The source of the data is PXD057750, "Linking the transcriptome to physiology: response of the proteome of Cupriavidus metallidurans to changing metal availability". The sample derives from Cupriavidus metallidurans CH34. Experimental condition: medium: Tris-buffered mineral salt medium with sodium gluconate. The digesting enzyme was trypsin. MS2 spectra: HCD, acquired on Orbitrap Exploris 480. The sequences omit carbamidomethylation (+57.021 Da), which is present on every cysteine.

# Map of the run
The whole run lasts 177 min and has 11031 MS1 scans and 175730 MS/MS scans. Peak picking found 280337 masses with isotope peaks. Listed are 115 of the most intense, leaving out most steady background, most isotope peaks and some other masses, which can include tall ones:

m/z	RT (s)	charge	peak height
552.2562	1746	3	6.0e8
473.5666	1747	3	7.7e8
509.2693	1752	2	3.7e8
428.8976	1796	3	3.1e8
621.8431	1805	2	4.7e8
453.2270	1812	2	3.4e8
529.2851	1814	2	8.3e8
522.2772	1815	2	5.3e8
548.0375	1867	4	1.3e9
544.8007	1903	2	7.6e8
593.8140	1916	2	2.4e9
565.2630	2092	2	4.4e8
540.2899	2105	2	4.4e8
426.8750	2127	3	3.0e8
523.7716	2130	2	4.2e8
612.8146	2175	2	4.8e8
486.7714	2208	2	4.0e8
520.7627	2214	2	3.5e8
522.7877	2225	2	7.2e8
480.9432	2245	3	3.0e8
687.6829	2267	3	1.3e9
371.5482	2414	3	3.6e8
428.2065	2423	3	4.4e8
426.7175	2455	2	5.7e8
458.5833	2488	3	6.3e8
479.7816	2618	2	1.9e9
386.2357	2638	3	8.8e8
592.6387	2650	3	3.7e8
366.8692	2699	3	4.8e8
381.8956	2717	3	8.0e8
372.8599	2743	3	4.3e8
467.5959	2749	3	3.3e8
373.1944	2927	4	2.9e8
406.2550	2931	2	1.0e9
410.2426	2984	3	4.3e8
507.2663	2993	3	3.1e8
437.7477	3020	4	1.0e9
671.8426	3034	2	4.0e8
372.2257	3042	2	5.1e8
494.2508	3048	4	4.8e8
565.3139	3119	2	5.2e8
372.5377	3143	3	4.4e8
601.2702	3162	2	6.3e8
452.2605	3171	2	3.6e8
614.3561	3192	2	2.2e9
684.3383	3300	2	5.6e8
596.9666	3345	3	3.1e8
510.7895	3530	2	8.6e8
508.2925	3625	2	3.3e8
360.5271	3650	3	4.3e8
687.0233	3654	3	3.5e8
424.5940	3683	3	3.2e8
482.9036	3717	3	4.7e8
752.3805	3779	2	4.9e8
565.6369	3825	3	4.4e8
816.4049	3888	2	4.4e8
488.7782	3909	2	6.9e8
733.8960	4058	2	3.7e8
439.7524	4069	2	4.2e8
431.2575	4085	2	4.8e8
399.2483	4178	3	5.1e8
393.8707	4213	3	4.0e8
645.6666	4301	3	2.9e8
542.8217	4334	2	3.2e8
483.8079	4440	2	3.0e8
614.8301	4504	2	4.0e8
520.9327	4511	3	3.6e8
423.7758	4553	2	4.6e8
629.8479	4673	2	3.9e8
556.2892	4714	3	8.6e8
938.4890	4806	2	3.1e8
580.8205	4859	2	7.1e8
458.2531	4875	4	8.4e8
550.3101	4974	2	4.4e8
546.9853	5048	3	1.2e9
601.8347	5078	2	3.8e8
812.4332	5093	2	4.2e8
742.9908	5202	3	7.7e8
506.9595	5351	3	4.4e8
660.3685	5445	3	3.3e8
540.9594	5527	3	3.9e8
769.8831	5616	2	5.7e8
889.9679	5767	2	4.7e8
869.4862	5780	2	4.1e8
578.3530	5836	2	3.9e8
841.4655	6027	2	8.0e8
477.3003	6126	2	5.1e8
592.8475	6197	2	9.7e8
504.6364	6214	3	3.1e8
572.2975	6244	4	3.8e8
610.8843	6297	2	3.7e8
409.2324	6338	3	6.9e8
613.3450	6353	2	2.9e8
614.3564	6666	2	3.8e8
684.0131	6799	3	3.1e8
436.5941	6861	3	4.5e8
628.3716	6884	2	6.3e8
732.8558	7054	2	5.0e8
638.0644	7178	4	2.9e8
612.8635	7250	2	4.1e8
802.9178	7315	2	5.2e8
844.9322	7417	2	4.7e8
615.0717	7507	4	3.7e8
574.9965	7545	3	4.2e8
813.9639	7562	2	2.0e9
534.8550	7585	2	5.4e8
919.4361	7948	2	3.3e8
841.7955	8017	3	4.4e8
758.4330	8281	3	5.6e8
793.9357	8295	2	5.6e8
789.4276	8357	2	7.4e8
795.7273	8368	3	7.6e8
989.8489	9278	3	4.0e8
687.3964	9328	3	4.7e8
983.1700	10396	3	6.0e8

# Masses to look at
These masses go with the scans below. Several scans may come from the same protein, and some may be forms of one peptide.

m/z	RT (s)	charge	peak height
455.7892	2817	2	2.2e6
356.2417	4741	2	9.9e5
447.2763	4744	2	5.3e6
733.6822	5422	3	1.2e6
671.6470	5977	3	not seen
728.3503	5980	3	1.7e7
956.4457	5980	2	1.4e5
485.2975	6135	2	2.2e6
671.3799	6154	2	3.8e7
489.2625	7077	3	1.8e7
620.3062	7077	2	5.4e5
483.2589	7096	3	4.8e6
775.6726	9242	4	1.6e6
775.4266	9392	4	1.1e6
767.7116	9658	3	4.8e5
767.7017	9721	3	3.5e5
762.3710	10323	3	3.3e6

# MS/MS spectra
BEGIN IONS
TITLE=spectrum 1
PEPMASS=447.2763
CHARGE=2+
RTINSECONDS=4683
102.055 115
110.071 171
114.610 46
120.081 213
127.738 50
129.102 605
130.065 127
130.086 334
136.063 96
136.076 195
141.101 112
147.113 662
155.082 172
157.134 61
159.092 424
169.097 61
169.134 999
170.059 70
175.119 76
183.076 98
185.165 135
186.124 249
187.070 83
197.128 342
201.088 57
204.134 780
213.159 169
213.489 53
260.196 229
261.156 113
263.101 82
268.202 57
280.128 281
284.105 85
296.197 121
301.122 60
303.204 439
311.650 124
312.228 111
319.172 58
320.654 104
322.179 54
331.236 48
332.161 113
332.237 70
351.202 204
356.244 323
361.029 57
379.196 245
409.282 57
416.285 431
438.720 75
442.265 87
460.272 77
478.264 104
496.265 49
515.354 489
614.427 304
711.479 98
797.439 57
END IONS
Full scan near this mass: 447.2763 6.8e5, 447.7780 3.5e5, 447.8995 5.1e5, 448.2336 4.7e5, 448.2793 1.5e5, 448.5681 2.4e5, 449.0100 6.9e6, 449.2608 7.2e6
Candidate: (pyro)-QAPVVLVGK (99%)
Peak annotations:
- 129.10: y1-H2O
- 130.09: y1-NH3
- 141.10: int(AP-CO)
- 147.11: y1
- 155.08: a2
- 169.10: int(AP)
- 169.13: int(PV-CO)
- 183.08: b2
- 185.17: int(VL-CO)
- 186.12: y2-H2O
- 197.13: int(PV)
- 204.13: y2
- 213.16: int(VL)
- 263.10: b3-NH3
- 280.13: b3
- 296.20: int(PVV)
- 303.20: y3
- 312.23: int(VVL)
- 351.20: a4
- 356.24: y7++
- 379.20: b4
- 409.28: int(PVVL)
- 416.29: y4
- 478.26: b5
- 515.35: y5
- 614.43: y6
- 711.48: y7

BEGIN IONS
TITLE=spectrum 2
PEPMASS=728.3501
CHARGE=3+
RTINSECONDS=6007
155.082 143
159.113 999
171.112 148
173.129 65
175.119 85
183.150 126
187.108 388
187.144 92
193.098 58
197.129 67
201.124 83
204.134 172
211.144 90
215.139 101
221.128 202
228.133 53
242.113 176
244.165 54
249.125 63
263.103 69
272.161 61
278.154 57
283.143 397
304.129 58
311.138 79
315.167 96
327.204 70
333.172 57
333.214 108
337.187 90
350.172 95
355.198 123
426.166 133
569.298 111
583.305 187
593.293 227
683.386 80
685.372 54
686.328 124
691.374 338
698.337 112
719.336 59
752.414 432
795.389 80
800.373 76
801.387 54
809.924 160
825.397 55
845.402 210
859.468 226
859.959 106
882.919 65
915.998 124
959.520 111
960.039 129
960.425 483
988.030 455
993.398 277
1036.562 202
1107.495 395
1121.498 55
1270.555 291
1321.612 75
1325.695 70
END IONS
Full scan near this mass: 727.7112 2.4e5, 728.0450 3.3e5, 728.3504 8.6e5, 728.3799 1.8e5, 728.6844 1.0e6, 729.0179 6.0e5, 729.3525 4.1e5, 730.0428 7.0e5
Candidate: GITFDTGGISLKPGEGMDEMK (90%)
Peak annotations:
- 171.11: b2
- 244.17: a3
- 272.16: b3
- 278.15: y2
- 825.40: y16++
- 882.92: y17++
- 993.40: y9
- 1121.50: y10
- 1321.61: y12
Another precursor seems to contribute: SVYFDFDSYSVK (2+, m/z 728.84): b2 187.11, y3 333.21, b3 350.17, y5 583.31, y6 698.34, y7 845.40, y8 960.43, y9 1107.50, y10 1270.56

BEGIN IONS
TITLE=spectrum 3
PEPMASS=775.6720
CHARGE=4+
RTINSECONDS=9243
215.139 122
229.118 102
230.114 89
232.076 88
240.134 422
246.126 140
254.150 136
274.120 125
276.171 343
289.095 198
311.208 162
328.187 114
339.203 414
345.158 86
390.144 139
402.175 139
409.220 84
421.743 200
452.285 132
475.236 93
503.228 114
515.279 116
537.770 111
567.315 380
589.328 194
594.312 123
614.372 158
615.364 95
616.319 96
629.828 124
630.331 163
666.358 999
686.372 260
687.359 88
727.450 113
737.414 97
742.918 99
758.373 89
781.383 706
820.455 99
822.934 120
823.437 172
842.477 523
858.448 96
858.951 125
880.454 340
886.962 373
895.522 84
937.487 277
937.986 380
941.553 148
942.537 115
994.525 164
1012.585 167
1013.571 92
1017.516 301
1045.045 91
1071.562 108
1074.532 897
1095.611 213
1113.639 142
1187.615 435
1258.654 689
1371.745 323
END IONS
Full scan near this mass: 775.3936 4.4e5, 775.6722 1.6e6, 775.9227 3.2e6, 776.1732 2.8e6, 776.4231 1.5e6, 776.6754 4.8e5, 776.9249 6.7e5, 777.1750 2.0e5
Candidate: FKPAAVIDVATLTGACIIALGHVN(deam)SGLYAR (99%)
Peak annotations:
- 215.14: int(TL)
- 229.12: int(ID)
- 230.11: int(TGA)
- 232.08: int(AC)
- 240.13: int(PAA)
- 246.13: int(CI-CO)
- 274.12: int(CI)
- 276.17: b2
- 289.10: int(GAC)
- 328.19: int(VID)
- 339.20: int(PAAV)
- 345.16: int(ACI)
- 390.14: int(TGAC)
- 409.22: y3
- 421.74: b8++
- 452.29: int(PAAVI)
- 537.77: y10++
- 567.32: int(PAAVID)
- 594.31: y11++
- 614.37: b6
- 629.83: y12++
- 630.33: y12++ 13C
- 666.36: y6
- 686.37: y13++
- 727.45: b7
- 742.92: y14++
- 781.38: y7
- 822.93: y15++
- 823.44: y15++ 13C
- 842.48: b8
- 858.45: y16++
- 858.95: y16++ 13C
- 880.45: y8
- 886.96: y17++
- 937.49: y18++
- 937.99: y18++ 13C
- 941.55: b9
- 1012.59: b10
- 1013.57: b20++
- 1017.52: y9
- 1071.56: y21-NH3++
- 1074.53: y10
- 1095.61: b11-H2O
- 1113.64: b11
- 1187.62: y11
- 1258.65: y12
- 1371.75: y13

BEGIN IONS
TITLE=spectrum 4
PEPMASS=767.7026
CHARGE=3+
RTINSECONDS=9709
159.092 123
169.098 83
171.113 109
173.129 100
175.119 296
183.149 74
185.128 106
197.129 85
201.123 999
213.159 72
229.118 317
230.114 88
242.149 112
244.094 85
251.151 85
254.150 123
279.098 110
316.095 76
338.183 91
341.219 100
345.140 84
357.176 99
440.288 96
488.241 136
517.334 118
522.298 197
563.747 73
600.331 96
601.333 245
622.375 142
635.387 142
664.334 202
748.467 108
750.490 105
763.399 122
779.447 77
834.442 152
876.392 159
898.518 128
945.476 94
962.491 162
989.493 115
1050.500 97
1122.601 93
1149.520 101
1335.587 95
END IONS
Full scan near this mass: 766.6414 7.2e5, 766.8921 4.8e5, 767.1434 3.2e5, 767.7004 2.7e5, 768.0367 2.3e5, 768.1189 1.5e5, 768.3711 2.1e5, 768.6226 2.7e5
Candidate: YDMCGAASVLGTIQAVAEM(ox)GLK (60%) / anything else (40%)
Peak annotations:
- 279.10: b2
- 600.33: y6-CH4SO
- 664.33: y6
- 763.40: y7
- 834.44: y8
- 945.48: y9-NH3
- 962.49: y9

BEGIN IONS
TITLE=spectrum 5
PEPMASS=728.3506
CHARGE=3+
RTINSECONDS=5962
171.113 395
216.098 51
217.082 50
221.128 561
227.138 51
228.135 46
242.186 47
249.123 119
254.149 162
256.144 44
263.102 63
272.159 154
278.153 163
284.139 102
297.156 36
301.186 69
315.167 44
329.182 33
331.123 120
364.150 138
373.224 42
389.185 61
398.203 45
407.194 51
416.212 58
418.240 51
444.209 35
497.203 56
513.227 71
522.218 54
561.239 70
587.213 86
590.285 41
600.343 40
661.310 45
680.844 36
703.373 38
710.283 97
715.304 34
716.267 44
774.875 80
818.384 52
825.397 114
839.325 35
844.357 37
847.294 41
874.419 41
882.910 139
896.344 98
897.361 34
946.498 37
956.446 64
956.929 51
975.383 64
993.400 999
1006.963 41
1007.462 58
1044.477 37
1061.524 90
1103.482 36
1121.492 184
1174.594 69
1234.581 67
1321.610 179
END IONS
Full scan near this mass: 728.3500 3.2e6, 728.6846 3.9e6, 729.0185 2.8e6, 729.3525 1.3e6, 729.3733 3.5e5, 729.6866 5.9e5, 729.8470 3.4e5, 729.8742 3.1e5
The same precursor as scan 2. The peaks in common include that scan's b2, b3, y2, y9, y10, y12, y16++ and y17++.
Candidate: GITFDTGGISLKPGEGMDEMK (99%)
Peak annotations:
- 171.11: b2
- 216.10: int(TGG)
- 217.08: int(DT)
- 221.13: int(TF-CO)
- 228.14: int(GGI)
- 242.19: int(LK)
- 249.12: int(TF)
- 254.15: b3-H2O
- 263.10: int(FD)
- 272.16: b3
- 278.15: y2
- 315.17: int(GGIS)
- 329.18: int(TGGI)
- 331.12: int(DTGG)
- 364.15: int(TFD)
- 389.19: y3-H2O
- 407.19: y3
- 497.20: y9++
- 522.22: y4
- 587.21: int(PGEGMD)
- 661.31: y12++
- 710.28: y6
- 774.88: y15++
- 825.40: y16++
- 839.33: y7
- 882.91: y17++
- 896.34: y8
- 956.45: y18++
- 975.38: y9-H2O
- 993.40: y9
- 1006.96: y19++
- 1007.46: y19++ 13C
- 1103.48: y10-H2O
- 1121.49: y10
- 1234.58: y11
- 1321.61: y12

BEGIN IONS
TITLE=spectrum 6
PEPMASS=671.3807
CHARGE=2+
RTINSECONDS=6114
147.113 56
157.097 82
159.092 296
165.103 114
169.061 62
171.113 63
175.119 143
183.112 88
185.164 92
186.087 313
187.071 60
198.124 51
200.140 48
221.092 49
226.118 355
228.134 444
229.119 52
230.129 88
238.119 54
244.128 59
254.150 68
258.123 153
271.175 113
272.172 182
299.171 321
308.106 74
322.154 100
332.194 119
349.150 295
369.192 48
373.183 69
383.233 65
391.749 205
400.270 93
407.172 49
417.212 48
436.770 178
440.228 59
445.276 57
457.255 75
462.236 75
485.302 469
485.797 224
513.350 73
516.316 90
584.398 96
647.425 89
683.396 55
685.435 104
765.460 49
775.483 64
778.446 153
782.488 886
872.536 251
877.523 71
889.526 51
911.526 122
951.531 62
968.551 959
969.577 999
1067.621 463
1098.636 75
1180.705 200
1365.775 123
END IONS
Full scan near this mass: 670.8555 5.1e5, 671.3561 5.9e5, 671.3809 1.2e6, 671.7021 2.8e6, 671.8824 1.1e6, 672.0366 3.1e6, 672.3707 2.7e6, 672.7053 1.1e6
Candidate: GSVEPPQFIVLR (99%)
Peak annotations:
- 175.12: y1
- 226.12: b3-H2O
- 244.13: b3
- 271.18: y2-NH3
- 436.77: y7++
- 485.30: y8++
- 647.43: y5
- 775.48: y6
- 872.54: y7
- 969.58: y8
- 1098.64: y9

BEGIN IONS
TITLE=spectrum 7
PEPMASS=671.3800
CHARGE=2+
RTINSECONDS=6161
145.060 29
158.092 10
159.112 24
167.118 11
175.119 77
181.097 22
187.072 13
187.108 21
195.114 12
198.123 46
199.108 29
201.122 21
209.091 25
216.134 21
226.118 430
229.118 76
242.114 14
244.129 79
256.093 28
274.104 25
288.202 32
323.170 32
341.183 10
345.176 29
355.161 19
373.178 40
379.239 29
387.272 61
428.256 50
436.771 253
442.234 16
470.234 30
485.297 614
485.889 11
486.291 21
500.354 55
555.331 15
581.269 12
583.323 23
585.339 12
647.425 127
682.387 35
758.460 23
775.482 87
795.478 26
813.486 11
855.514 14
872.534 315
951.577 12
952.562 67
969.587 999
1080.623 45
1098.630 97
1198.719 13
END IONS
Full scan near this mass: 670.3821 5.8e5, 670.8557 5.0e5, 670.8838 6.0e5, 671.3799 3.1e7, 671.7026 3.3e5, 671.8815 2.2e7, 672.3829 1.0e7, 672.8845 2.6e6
Same precursor as scan 6. Recurring here: that scan's y1, y5, y6, y7, y7++, y8, y8++ and y9.
Candidate: GSVEPPQFIVLR (99%)
Peak annotations:
- 145.06: b2
- 158.09: y1-NH3
- 159.11: int(SV-CO)
- 167.12: int(PP-CO)
- 175.12: y1
- 187.11: int(SV)
- 195.11: int(PP)
- 201.12: int(VE-CO)
- 216.13: a3
- 226.12: b3-H2O
- 229.12: int(VE)
- 244.13: b3
- 288.20: y2
- 323.17: int(PPQ)
- 355.16: b4-H2O
- 387.27: y3
- 428.26: y7-NH3++
- 436.77: y7++
- 485.30: y8++
- 500.35: y4
- 583.32: int(PPQFI)
- 585.34: int(PQFIV)
- 647.43: y5
- 682.39: int(PPQFIV)
- 758.46: y6-NH3
- 775.48: y6
- 855.51: y7-NH3
- 872.53: y7
- 952.56: y8-NH3
- 969.59: y8
- 1080.62: y9-H2O
- 1098.63: y9

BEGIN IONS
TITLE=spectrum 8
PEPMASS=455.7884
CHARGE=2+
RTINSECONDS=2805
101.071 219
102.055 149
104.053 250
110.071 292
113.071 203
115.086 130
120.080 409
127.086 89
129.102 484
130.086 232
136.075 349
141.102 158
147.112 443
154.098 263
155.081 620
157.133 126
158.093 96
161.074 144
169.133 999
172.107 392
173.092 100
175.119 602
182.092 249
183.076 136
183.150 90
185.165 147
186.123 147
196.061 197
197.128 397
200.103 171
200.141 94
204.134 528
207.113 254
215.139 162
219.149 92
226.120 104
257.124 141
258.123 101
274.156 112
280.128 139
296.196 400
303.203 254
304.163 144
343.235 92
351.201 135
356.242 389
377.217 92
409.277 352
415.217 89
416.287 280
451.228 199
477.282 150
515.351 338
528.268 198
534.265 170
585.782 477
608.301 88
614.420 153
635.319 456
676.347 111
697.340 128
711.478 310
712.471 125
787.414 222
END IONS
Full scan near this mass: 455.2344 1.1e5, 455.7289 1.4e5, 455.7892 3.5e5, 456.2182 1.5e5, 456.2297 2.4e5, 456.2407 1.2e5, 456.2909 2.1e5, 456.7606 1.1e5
Relative to scan 1, this peptide measures about 17.02 Da heavier. Shared peaks include scan 1's y1, y2, y3, y4, y5, y6, y7 and y7++. Moved by the same mass: scan 1's b2 to 200.10.
Candidate: QAPVVLVGK (99%)
Peak annotations:
- 101.07: a1
- 129.10: y1-H2O
- 130.09: y1-NH3
- 147.11: y1
- 172.11: a2
- 182.09: b2-H2O
- 183.08: b2-NH3
- 186.12: y2-H2O
- 200.10: b2
- 204.13: y2
- 280.13: b3-NH3
- 296.20: int(PVV)
- 303.20: y3
- 356.24: y7++
- 416.29: y4
- 477.28: b5-H2O
- 515.35: y5
- 614.42: y6
- 711.48: y7

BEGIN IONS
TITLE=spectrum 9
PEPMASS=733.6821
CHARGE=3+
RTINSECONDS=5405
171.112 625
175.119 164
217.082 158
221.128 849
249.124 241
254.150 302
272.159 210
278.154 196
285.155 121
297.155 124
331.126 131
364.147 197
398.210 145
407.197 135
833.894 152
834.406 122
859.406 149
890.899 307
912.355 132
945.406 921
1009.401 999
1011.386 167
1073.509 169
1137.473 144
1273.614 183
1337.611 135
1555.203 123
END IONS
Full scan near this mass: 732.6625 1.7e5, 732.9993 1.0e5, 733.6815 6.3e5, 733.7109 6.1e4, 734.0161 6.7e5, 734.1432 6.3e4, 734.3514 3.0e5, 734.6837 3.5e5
Against scan 5, this peptide measures about 15.99 Da heavier. The peaks in common include scan 5's b2, b3, y2 and y3. Shifted by that mass, divided by the ion's charge: that scan's y8 to 912.36, y9 to 1009.40, y10 to 1137.47, y12 to 1337.61, y17++ to 890.90.
Candidate: GITFDTGGISLKPGEGM(ox)DEMK (90%)
Peak annotations:
- 171.11: b2
- 217.08: int(DT)
- 221.13: int(TF-CO)
- 249.12: int(TF)
- 254.15: b3-H2O
- 272.16: b3
- 278.15: y2
- 331.13: int(DTGG)
- 407.20: y3
- 890.90: y17++
- 912.36: y8
- 945.41: y9-CH4SO
- 1009.40: y9
- 1137.47: y10
- 1273.61: y12-CH4SO
- 1337.61: y12

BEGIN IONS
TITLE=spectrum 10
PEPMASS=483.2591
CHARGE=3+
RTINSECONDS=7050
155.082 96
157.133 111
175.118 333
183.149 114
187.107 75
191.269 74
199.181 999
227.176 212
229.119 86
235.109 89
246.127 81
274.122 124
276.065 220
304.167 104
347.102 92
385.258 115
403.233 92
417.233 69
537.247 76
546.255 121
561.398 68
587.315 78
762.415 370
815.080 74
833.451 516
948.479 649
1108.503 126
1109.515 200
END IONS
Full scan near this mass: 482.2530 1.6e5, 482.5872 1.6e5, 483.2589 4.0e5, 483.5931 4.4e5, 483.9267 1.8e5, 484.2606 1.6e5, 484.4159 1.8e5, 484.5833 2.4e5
Candidate: LILCDALT(-h2o)YVER (85%) / anything else (15%)
Peak annotations:
- 175.12: y1
- 199.18: a2
- 227.18: b2
- 229.12: int(VE)
- 246.13: int(LC-CO)
- 274.12: int(LC)
- 276.07: int(CD)
- 304.17: y2
- 347.10: int(CDA)
- 403.23: y3
- 417.23: y7++
- 546.26: y9-NH3++
- 762.42: y6
- 833.45: y7
- 948.48: y8
- 1108.50: y9

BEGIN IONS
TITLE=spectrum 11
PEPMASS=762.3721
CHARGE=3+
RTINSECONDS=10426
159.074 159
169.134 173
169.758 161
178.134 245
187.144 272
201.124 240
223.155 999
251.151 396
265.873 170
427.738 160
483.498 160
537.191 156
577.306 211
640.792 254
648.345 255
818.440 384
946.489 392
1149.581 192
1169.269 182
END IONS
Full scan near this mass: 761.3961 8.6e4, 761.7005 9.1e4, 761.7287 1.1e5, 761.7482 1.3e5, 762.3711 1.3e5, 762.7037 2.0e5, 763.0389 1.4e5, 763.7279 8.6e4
Candidate: YDMCGAASVLGTIQAVAEMGLK (60%) / anything else (40%)
Peak annotations:
- 577.31: y5
- 648.35: y6
- 818.44: y8
- 946.49: y9

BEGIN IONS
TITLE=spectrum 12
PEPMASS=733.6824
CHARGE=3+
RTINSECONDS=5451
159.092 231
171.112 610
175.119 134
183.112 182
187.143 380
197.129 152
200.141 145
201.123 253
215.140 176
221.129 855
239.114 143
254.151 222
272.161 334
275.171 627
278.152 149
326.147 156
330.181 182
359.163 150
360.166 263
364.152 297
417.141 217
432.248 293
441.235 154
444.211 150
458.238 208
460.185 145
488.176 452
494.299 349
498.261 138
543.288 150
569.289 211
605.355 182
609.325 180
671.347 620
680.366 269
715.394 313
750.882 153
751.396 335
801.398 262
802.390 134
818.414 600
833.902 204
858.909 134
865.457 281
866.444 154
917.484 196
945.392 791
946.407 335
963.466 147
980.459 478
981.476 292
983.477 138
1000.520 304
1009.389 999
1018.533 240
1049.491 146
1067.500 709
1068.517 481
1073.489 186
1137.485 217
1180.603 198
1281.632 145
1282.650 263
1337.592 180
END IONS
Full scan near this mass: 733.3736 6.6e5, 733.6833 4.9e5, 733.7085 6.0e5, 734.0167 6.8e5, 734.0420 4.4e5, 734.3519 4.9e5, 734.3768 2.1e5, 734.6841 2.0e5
The same precursor as scan 9. Shared peaks include scan 9's b2, b3, y2, y9, y10 and y12.
Candidate: GITFDTGGISLKPGEGM(ox)DEMK (85%) / anything else (15%)
Peak annotations:
- 171.11: b2
- 254.15: b3-H2O
- 272.16: b3
- 278.15: y2
- 945.39: y9-CH4SO
- 1009.39: y9
- 1073.49: y10-CH4SO
- 1137.49: y10
- 1337.59: y12
Another precursor seems to contribute: KAGSQAQFVTLSNNAADSFIK (3+, m/z 733.05): b2 200.14, y4 494.30, b6 543.29, y5 609.33, b7 671.35, y7 751.40, b8 818.41, b9 917.48, b10 1018.53

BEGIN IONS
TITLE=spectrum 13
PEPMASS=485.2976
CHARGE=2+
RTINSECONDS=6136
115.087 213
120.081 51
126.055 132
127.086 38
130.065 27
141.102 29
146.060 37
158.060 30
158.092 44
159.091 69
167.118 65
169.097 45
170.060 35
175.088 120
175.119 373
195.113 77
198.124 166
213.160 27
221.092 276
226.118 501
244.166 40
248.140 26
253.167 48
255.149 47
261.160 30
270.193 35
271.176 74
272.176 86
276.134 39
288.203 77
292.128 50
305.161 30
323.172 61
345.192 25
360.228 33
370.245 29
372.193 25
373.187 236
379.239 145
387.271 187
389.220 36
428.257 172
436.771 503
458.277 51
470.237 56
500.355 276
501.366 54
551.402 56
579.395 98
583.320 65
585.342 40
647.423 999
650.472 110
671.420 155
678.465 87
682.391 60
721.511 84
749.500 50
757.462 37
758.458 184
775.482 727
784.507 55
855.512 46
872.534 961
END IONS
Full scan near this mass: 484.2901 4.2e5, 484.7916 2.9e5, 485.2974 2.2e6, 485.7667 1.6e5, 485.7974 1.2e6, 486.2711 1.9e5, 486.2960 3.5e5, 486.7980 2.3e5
Compared with scan 7, this peptide measures about 372.16 Da lighter. The peaks in common include that scan's y1, y2, y3, y4, y5, y6, y7 and y7++.
Candidate: PPQFIVLR (99%)
Peak annotations:
- 120.08: Imm-F
- 158.09: y1-NH3
- 167.12: a2
- 175.12: y1
- 195.11: b2
- 198.12: int(PQ-CO)
- 213.16: int(IV)
- 226.12: int(PQ)
- 248.14: int(QF-CO)
- 261.16: int(FI)
- 270.19: y2-H2O
- 271.18: y2-NH3
- 276.13: int(QF)
- 288.20: y2
- 305.16: b3-H2O
- 323.17: b3
- 360.23: int(FIV)
- 370.25: y3-NH3
- 373.19: int(PQF)
- 387.27: y3
- 389.22: int(QFI)
- 428.26: y7-NH3++
- 436.77: y7++
- 470.24: b4
- 500.36: y4
- 583.32: b5
- 585.34: int(PQFIV)
- 647.42: y5
- 682.39: b6
- 758.46: y6-NH3
- 775.48: y6
- 855.51: y7-NH3
- 872.53: y7

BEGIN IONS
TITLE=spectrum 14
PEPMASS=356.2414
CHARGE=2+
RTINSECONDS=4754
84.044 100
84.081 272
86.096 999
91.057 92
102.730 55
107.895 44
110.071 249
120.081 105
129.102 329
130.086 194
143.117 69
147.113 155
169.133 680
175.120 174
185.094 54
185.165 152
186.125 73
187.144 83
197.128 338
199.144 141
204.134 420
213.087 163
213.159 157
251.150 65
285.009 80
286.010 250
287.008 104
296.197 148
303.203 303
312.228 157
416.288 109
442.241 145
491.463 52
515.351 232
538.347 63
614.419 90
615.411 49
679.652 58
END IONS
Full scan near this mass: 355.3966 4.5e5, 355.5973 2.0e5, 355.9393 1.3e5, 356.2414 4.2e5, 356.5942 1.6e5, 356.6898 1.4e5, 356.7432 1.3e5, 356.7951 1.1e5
Relative to scan 8, the neutral mass is about 199.09 Da lighter. Shared peaks include that scan's y1, y2, y3, y4, y5 and y6.
Candidate: PVVLVGK (99%)
Peak annotations:
- 84.08: Imm-K-NH3
- 86.10: Imm-L/I
- 129.10: y1-H2O
- 130.09: y1-NH3
- 147.11: y1
- 169.13: a2
- 185.17: int(VL-CO)
- 186.13: y2-H2O
- 197.13: b2
- 199.14: int(VV)
- 204.13: y2
- 213.16: int(VL)
- 296.20: b3
- 303.20: y3
- 312.23: int(VVL)
- 416.29: y4
- 515.35: y5
- 614.42: y6

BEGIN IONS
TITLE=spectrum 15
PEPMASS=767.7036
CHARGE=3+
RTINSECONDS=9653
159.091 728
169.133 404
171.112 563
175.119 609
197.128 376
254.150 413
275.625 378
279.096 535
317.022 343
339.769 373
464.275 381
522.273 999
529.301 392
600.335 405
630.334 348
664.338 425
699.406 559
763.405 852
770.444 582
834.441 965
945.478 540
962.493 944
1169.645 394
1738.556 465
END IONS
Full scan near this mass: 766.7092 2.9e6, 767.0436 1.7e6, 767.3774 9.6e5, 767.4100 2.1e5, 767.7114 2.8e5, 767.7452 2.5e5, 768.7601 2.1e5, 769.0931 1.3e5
Candidate: YDMCGAASVLGTIQAVAEM(ox)GLK (60%) / anything else (40%)
Peak annotations:
- 279.10: b2
- 529.30: y5-CH4SO
- 600.34: y6-CH4SO
- 664.34: y6
- 699.41: y7-CH4SO
- 763.41: y7
- 770.44: y8-CH4SO
- 834.44: y8
- 945.48: y9-NH3
- 962.49: y9

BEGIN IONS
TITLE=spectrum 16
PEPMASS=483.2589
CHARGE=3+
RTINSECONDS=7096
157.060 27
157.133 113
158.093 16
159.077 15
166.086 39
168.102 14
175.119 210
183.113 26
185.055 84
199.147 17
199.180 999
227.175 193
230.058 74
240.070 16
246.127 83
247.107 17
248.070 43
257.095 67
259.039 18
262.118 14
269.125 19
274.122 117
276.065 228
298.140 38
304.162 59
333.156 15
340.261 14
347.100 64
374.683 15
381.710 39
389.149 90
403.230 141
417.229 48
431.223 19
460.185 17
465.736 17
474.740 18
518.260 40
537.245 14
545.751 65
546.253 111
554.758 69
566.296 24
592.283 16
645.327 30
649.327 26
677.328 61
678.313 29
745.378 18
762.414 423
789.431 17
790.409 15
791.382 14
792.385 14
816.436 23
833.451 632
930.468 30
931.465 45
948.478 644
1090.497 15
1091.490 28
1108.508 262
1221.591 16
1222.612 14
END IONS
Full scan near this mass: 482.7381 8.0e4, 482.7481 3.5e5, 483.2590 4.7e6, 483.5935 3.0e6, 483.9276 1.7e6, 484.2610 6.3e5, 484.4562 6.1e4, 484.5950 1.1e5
The same precursor as scan 10. Recurring here: scan 10's y1, y2, y3, y6, y7, y7++, y8 and y9.
Candidate: LILCDALT(-h2o)YVER (90%)
Peak annotations:
- 158.09: y1-NH3
- 175.12: y1
- 199.18: a2
- 227.18: b2
- 246.13: int(LC-CO)
- 247.11: int(T(-h2o)Y)
- 248.07: int(CD-CO)
- 274.12: int(LC)
- 276.07: int(CD)
- 304.16: y2
- 340.26: b3
- 347.10: int(CDA)
- 381.71: y6++
- 389.15: int(LCD)
- 403.23: y3
- 417.23: y7++
- 460.19: int(LCDA)
- 465.74: y8-H2O++
- 474.74: y8++
- 545.75: y9-H2O++
- 554.76: y9++
- 566.30: y4
- 649.33: y5
- 762.41: y6
- 833.45: y7
- 930.47: y8-H2O
- 948.48: y8
- 1090.50: y9-H2O
- 1091.49: y9-NH3
- 1108.51: y9
- 1221.59: y10

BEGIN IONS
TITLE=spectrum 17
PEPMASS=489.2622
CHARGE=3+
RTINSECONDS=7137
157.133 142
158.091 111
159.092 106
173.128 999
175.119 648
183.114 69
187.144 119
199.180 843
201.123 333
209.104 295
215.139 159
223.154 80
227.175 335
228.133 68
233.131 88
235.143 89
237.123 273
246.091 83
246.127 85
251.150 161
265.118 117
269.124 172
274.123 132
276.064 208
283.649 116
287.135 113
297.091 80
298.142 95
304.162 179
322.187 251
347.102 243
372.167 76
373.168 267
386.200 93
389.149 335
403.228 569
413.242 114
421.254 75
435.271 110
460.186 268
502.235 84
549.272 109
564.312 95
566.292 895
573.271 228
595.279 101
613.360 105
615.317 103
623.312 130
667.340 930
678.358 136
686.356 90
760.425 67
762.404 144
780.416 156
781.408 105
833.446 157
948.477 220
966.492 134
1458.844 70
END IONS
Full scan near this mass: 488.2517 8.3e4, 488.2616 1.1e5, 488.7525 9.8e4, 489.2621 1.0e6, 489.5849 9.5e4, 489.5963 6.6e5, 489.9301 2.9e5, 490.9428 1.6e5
Compared with scan 10, the neutral mass is about 18.01 Da heavier. The peaks in common include that scan's b2, y1, y2 and y3. Shifted by that mass: scan 10's y6 to 780.42, y8 to 966.49.
Candidate: LILCDALTYVER (99%)
Peak annotations:
- 158.09: y1-NH3
- 175.12: y1
- 187.14: int(LT-CO)
- 199.18: a2
- 215.14: int(LT)
- 227.18: b2
- 237.12: int(TY-CO)
- 246.13: int(LC-CO)
- 265.12: int(TY)
- 274.12: int(LC)
- 276.06: int(CD)
- 283.65: y4++
- 287.14: y2-NH3
- 304.16: y2
- 347.10: int(CDA)
- 386.20: y3-NH3
- 389.15: int(LCD)
- 403.23: y3
- 460.19: int(LCDA)
- 502.24: int(ILCD)
- 549.27: y4-NH3
- 566.29: y4
- 615.32: b5
- 667.34: y5
- 686.36: b6
- 762.40: y6-H2O
- 780.42: y6
- 833.45: y7-H2O
- 948.48: y8-H2O
- 966.49: y8

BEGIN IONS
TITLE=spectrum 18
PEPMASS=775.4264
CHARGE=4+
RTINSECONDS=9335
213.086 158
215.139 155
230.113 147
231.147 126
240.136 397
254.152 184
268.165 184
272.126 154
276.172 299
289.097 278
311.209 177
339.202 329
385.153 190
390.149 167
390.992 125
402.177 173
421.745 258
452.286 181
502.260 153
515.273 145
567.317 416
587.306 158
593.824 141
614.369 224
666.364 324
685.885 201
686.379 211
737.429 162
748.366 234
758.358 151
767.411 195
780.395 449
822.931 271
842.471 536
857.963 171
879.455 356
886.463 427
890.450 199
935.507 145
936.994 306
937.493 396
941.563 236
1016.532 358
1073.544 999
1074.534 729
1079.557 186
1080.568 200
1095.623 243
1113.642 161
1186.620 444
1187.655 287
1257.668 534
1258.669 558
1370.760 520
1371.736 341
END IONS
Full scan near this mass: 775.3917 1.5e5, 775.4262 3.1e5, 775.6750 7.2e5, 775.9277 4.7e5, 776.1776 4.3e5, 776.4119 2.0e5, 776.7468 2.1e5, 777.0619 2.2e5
Compared with scan 3, this peptide measures about 0.98 Da lighter. Recurring here: that scan's b2, b6, b8, b8++, b9, b11 and y6. Shifted by that mass: that scan's y7 to 780.40, y8 to 879.46, y9 to 1016.53, y10 to 1073.54, y11 to 1186.62.
Candidate: FKPAAVIDVATLTGACIIALGHVNSGLYAR (99%)
Peak annotations:
- 215.14: int(TL)
- 230.11: int(TGA)
- 240.14: int(PAA)
- 276.17: b2
- 289.10: int(GAC)
- 339.20: int(PAAV)
- 390.15: int(TGAC)
- 421.75: b8++
- 452.29: int(PAAVI)
- 567.32: int(PAAVID)
- 593.82: y11++
- 614.37: b6
- 666.36: y6
- 685.89: y13++
- 780.40: y7
- 842.47: b8
- 857.96: y16++
- 879.46: y8
- 886.46: y17++
- 936.99: y18++
- 937.49: y18++ 13C
- 941.56: b9
- 1016.53: y9
- 1073.54: y10
- 1079.56: y21++
- 1095.62: b11-H2O
- 1113.64: b11
- 1186.62: y11
- 1257.67: y12
- 1258.67: y12 13C
- 1370.76: y13

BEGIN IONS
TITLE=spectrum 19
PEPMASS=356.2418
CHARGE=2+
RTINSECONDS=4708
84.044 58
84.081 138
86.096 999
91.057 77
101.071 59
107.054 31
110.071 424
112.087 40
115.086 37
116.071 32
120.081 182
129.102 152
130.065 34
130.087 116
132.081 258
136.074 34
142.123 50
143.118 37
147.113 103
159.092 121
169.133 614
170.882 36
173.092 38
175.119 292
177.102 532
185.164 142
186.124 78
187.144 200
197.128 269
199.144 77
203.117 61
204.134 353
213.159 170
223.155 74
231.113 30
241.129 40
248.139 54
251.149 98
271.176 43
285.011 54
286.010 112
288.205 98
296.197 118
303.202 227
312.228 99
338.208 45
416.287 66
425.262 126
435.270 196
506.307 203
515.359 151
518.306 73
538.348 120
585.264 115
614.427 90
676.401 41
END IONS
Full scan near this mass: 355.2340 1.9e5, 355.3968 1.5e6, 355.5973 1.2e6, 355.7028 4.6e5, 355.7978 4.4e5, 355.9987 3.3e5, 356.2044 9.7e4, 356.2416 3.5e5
The same precursor as scan 14. Shared peaks include that scan's b2, b3, y1, y2, y3, y4, y5 and y6.
Candidate: PVVLVGK (99%)
Peak annotations:
- 84.08: Imm-K-NH3
- 86.10: Imm-L/I
- 129.10: y1-H2O
- 130.09: y1-NH3
- 147.11: y1
- 169.13: a2
- 186.12: y2-H2O
- 197.13: b2
- 204.13: y2
- 296.20: b3
- 303.20: y3
- 312.23: int(VVL)
- 416.29: y4
- 515.36: y5
- 614.43: y6

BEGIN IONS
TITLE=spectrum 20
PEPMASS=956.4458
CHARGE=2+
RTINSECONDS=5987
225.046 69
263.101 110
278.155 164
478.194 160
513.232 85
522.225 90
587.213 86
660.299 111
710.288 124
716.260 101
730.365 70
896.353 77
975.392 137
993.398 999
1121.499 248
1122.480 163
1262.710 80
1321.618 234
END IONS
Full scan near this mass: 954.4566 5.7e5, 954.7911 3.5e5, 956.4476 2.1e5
Relative to scan 2, the neutral mass is about 271.15 Da lighter. The two peak together, so the shorter may have broken off the longer in the ion source. Recurring here: scan 2's y2, y9, y10 and y12.
Candidate: FDTGGISLKPGEGMDEMK (99%)
Peak annotations:
- 263.10: b2
- 278.16: y2
- 478.19: b5
- 522.23: y4
- 587.21: int(PGEGMD)
- 660.30: b7-H2O
- 710.29: y6
- 896.35: y8
- 975.39: y9-H2O
- 993.40: y9
- 1121.50: y10
- 1321.62: y12

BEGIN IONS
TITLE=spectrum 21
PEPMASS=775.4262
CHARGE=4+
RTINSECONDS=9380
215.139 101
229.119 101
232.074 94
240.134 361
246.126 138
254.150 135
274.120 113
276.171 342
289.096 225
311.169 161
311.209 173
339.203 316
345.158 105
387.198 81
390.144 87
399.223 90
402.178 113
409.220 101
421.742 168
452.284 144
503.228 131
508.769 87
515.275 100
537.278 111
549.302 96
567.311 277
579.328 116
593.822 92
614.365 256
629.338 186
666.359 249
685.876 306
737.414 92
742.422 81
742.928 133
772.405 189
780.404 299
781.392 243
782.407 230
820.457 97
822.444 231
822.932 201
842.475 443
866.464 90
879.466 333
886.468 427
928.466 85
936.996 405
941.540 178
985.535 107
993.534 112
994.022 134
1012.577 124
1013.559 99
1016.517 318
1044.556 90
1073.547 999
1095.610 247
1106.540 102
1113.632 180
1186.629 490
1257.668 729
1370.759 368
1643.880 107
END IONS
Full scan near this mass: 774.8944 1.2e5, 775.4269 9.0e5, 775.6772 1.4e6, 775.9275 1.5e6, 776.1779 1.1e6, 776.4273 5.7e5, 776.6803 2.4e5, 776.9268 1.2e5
Same precursor as scan 18. Recurring here: scan 18's y10, y11, y11++, y12, y13, y13++, y17++ and y18++.
Candidate: FKPAAVIDVATLTGACIIALGHVNSGLYAR (99%)
Peak annotations:
- 215.14: int(TL)
- 229.12: int(ID)
- 232.07: int(AC)
- 240.13: int(PAA)
- 246.13: int(CI-CO)
- 274.12: int(CI)
- 276.17: b2
- 289.10: int(GAC)
- 339.20: int(PAAV)
- 345.16: int(ACI)
- 390.14: int(TGAC)
- 399.22: int(AVID)
- 402.18: int(GACI)
- 409.22: y3
- 421.74: b8++
- 452.28: int(PAAVI)
- 508.77: y9++
- 537.28: y10++
- 567.31: int(PAAVID)
- 579.33: y5
- 593.82: y11++
- 614.37: b6
- 629.34: y12++
- 666.36: y6
- 685.88: y13++
- 742.42: y14++
- 742.93: y14++ 13C
- 780.40: y7
- 822.44: y15++
- 842.48: b8
- 879.47: y8
- 886.47: y17++
- 928.47: y18-NH3++
- 937.00: y18++
- 941.54: b9
- 993.53: y19++
- 1012.58: b10
- 1013.56: b20++
- 1016.52: y9
- 1073.55: y10
- 1095.61: b11-H2O
- 1113.63: b11
- 1186.63: y11
- 1257.67: y12
- 1370.76: y13
- 1643.88: y15

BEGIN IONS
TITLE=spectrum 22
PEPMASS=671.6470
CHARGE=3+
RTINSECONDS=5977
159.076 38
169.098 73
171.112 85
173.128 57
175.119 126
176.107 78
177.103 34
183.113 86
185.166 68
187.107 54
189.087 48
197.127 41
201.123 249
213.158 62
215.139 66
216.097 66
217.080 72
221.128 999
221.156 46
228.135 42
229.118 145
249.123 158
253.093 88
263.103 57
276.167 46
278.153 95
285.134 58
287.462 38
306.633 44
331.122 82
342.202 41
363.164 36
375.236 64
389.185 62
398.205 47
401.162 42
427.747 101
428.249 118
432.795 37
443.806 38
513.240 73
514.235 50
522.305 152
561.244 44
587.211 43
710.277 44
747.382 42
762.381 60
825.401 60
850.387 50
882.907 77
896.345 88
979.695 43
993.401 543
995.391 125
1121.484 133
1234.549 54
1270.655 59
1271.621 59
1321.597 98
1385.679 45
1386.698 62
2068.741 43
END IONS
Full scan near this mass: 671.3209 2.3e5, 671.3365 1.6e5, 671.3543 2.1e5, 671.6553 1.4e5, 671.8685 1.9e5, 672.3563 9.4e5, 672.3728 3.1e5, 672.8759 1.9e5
Against scan 20, this peptide measures about 101.04 Da heavier. Recurring here: scan 20's y2, y6, y8, y9, y10 and y12.
Candidate: TFDTGGISLKPGEGMDEMK (90%)
Peak annotations:
- 159.08: int(TG)
- 171.11: int(GI)
- 173.13: int(IS-CO)
- 183.11: int(IS-H2O)
- 189.09: int(DT-CO)
- 201.12: int(IS)
- 216.10: int(TGG)
- 217.08: int(DT)
- 221.13: a2
- 228.14: int(GGI)
- 249.12: b2
- 263.10: int(FD)
- 278.15: y2
- 331.12: int(DTGG)
- 389.19: y3-H2O
- 561.24: y10++
- 587.21: int(PGEGMD)
- 710.28: y6
- 825.40: y16++
- 882.91: y17++
- 896.35: y8
- 993.40: y9
- 1121.48: y10
- 1321.60: y12

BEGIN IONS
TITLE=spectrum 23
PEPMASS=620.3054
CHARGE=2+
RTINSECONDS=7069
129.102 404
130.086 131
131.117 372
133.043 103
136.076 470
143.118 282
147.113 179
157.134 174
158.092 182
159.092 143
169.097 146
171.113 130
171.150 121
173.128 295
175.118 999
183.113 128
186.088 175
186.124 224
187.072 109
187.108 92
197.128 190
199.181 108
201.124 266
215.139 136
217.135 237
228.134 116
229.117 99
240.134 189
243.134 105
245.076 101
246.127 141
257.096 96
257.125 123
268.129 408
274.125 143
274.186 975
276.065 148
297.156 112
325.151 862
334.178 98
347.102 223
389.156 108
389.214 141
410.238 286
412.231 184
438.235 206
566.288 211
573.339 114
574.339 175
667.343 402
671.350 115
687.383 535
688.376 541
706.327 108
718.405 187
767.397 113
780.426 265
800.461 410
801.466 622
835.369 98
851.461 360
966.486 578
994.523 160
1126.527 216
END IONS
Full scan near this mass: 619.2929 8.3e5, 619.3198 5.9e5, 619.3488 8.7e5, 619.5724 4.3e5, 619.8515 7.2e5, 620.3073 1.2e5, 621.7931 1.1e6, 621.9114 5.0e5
Relative to scan 17, the neutral mass is about 226.17 Da lighter. The two peak together, so the shorter may have broken off the longer in the ion source. Recurring here: scan 17's y1, y4, y5, y6 and y8. Shifted by that mass: scan 17's b5 to 389.16 (b3 here).
Candidate: LCDALTYVER (99%)
Peak annotations:
- 133.04: Imm-C(cam)
- 136.08: Imm-Y
- 158.09: y1-NH3
- 175.12: y1
- 246.13: a2
- 274.13: b2
- 334.18: y5++
- 347.10: int(CDA)
- 389.16: b3
- 566.29: y4
- 667.34: y5
- 780.43: y6
- 851.46: y7
- 966.49: y8
- 1126.53: y9

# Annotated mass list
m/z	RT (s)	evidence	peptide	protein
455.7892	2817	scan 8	QAPVVLVGK	pepA
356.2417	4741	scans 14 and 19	PVVLVGK	pepA
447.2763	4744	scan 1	(pyro)-QAPVVLVGK	pepA
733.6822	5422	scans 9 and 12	GITFDTGGISLKPGEGM(ox)DEMK	pepA
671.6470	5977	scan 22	TFDTGGISLKPGEGMDEMK	pepA
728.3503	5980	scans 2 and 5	GITFDTGGISLKPGEGMDEMK	pepA
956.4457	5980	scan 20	FDTGGISLKPGEGMDEMK	pepA
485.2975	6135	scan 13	PPQFIVLR	pepA
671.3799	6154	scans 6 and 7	GSVEPPQFIVLR	pepA
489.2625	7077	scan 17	LILCDALTYVER	pepA
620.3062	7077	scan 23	LCDALTYVER	pepA
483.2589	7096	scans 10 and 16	LILCDALT(-h2o)YVER	pepA
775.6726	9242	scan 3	FKPAAVIDVATLTGACIIALGHVN(deam)SGLYAR	pepA
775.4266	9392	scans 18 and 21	FKPAAVIDVATLTGACIIALGHVNSGLYAR	pepA
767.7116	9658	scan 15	YDMCGAASVLGTIQAVAEM(ox)GLK (uncertain)	pepA, if the peptide is right
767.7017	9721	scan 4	YDMCGAASVLGTIQAVAEM(ox)GLK (uncertain)	pepA, if the peptide is right
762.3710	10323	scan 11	YDMCGAASVLGTIQAVAEMGLK (uncertain)	pepA, if the peptide is right

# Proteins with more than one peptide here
- Scans 1, 2, 3, 5, 6, 7, 8, 9, 10, 12, 13, 14, 16, 17, 18, 19, 20, 21, 22 and 23: 10 peptides of Probable cytosol aminopeptidase (pepA, Q1LJJ6). These scans cover residues 255-266, 274-303 and 369-410 of its 510 residues. Scans 4, 11 and 15 may belong here too.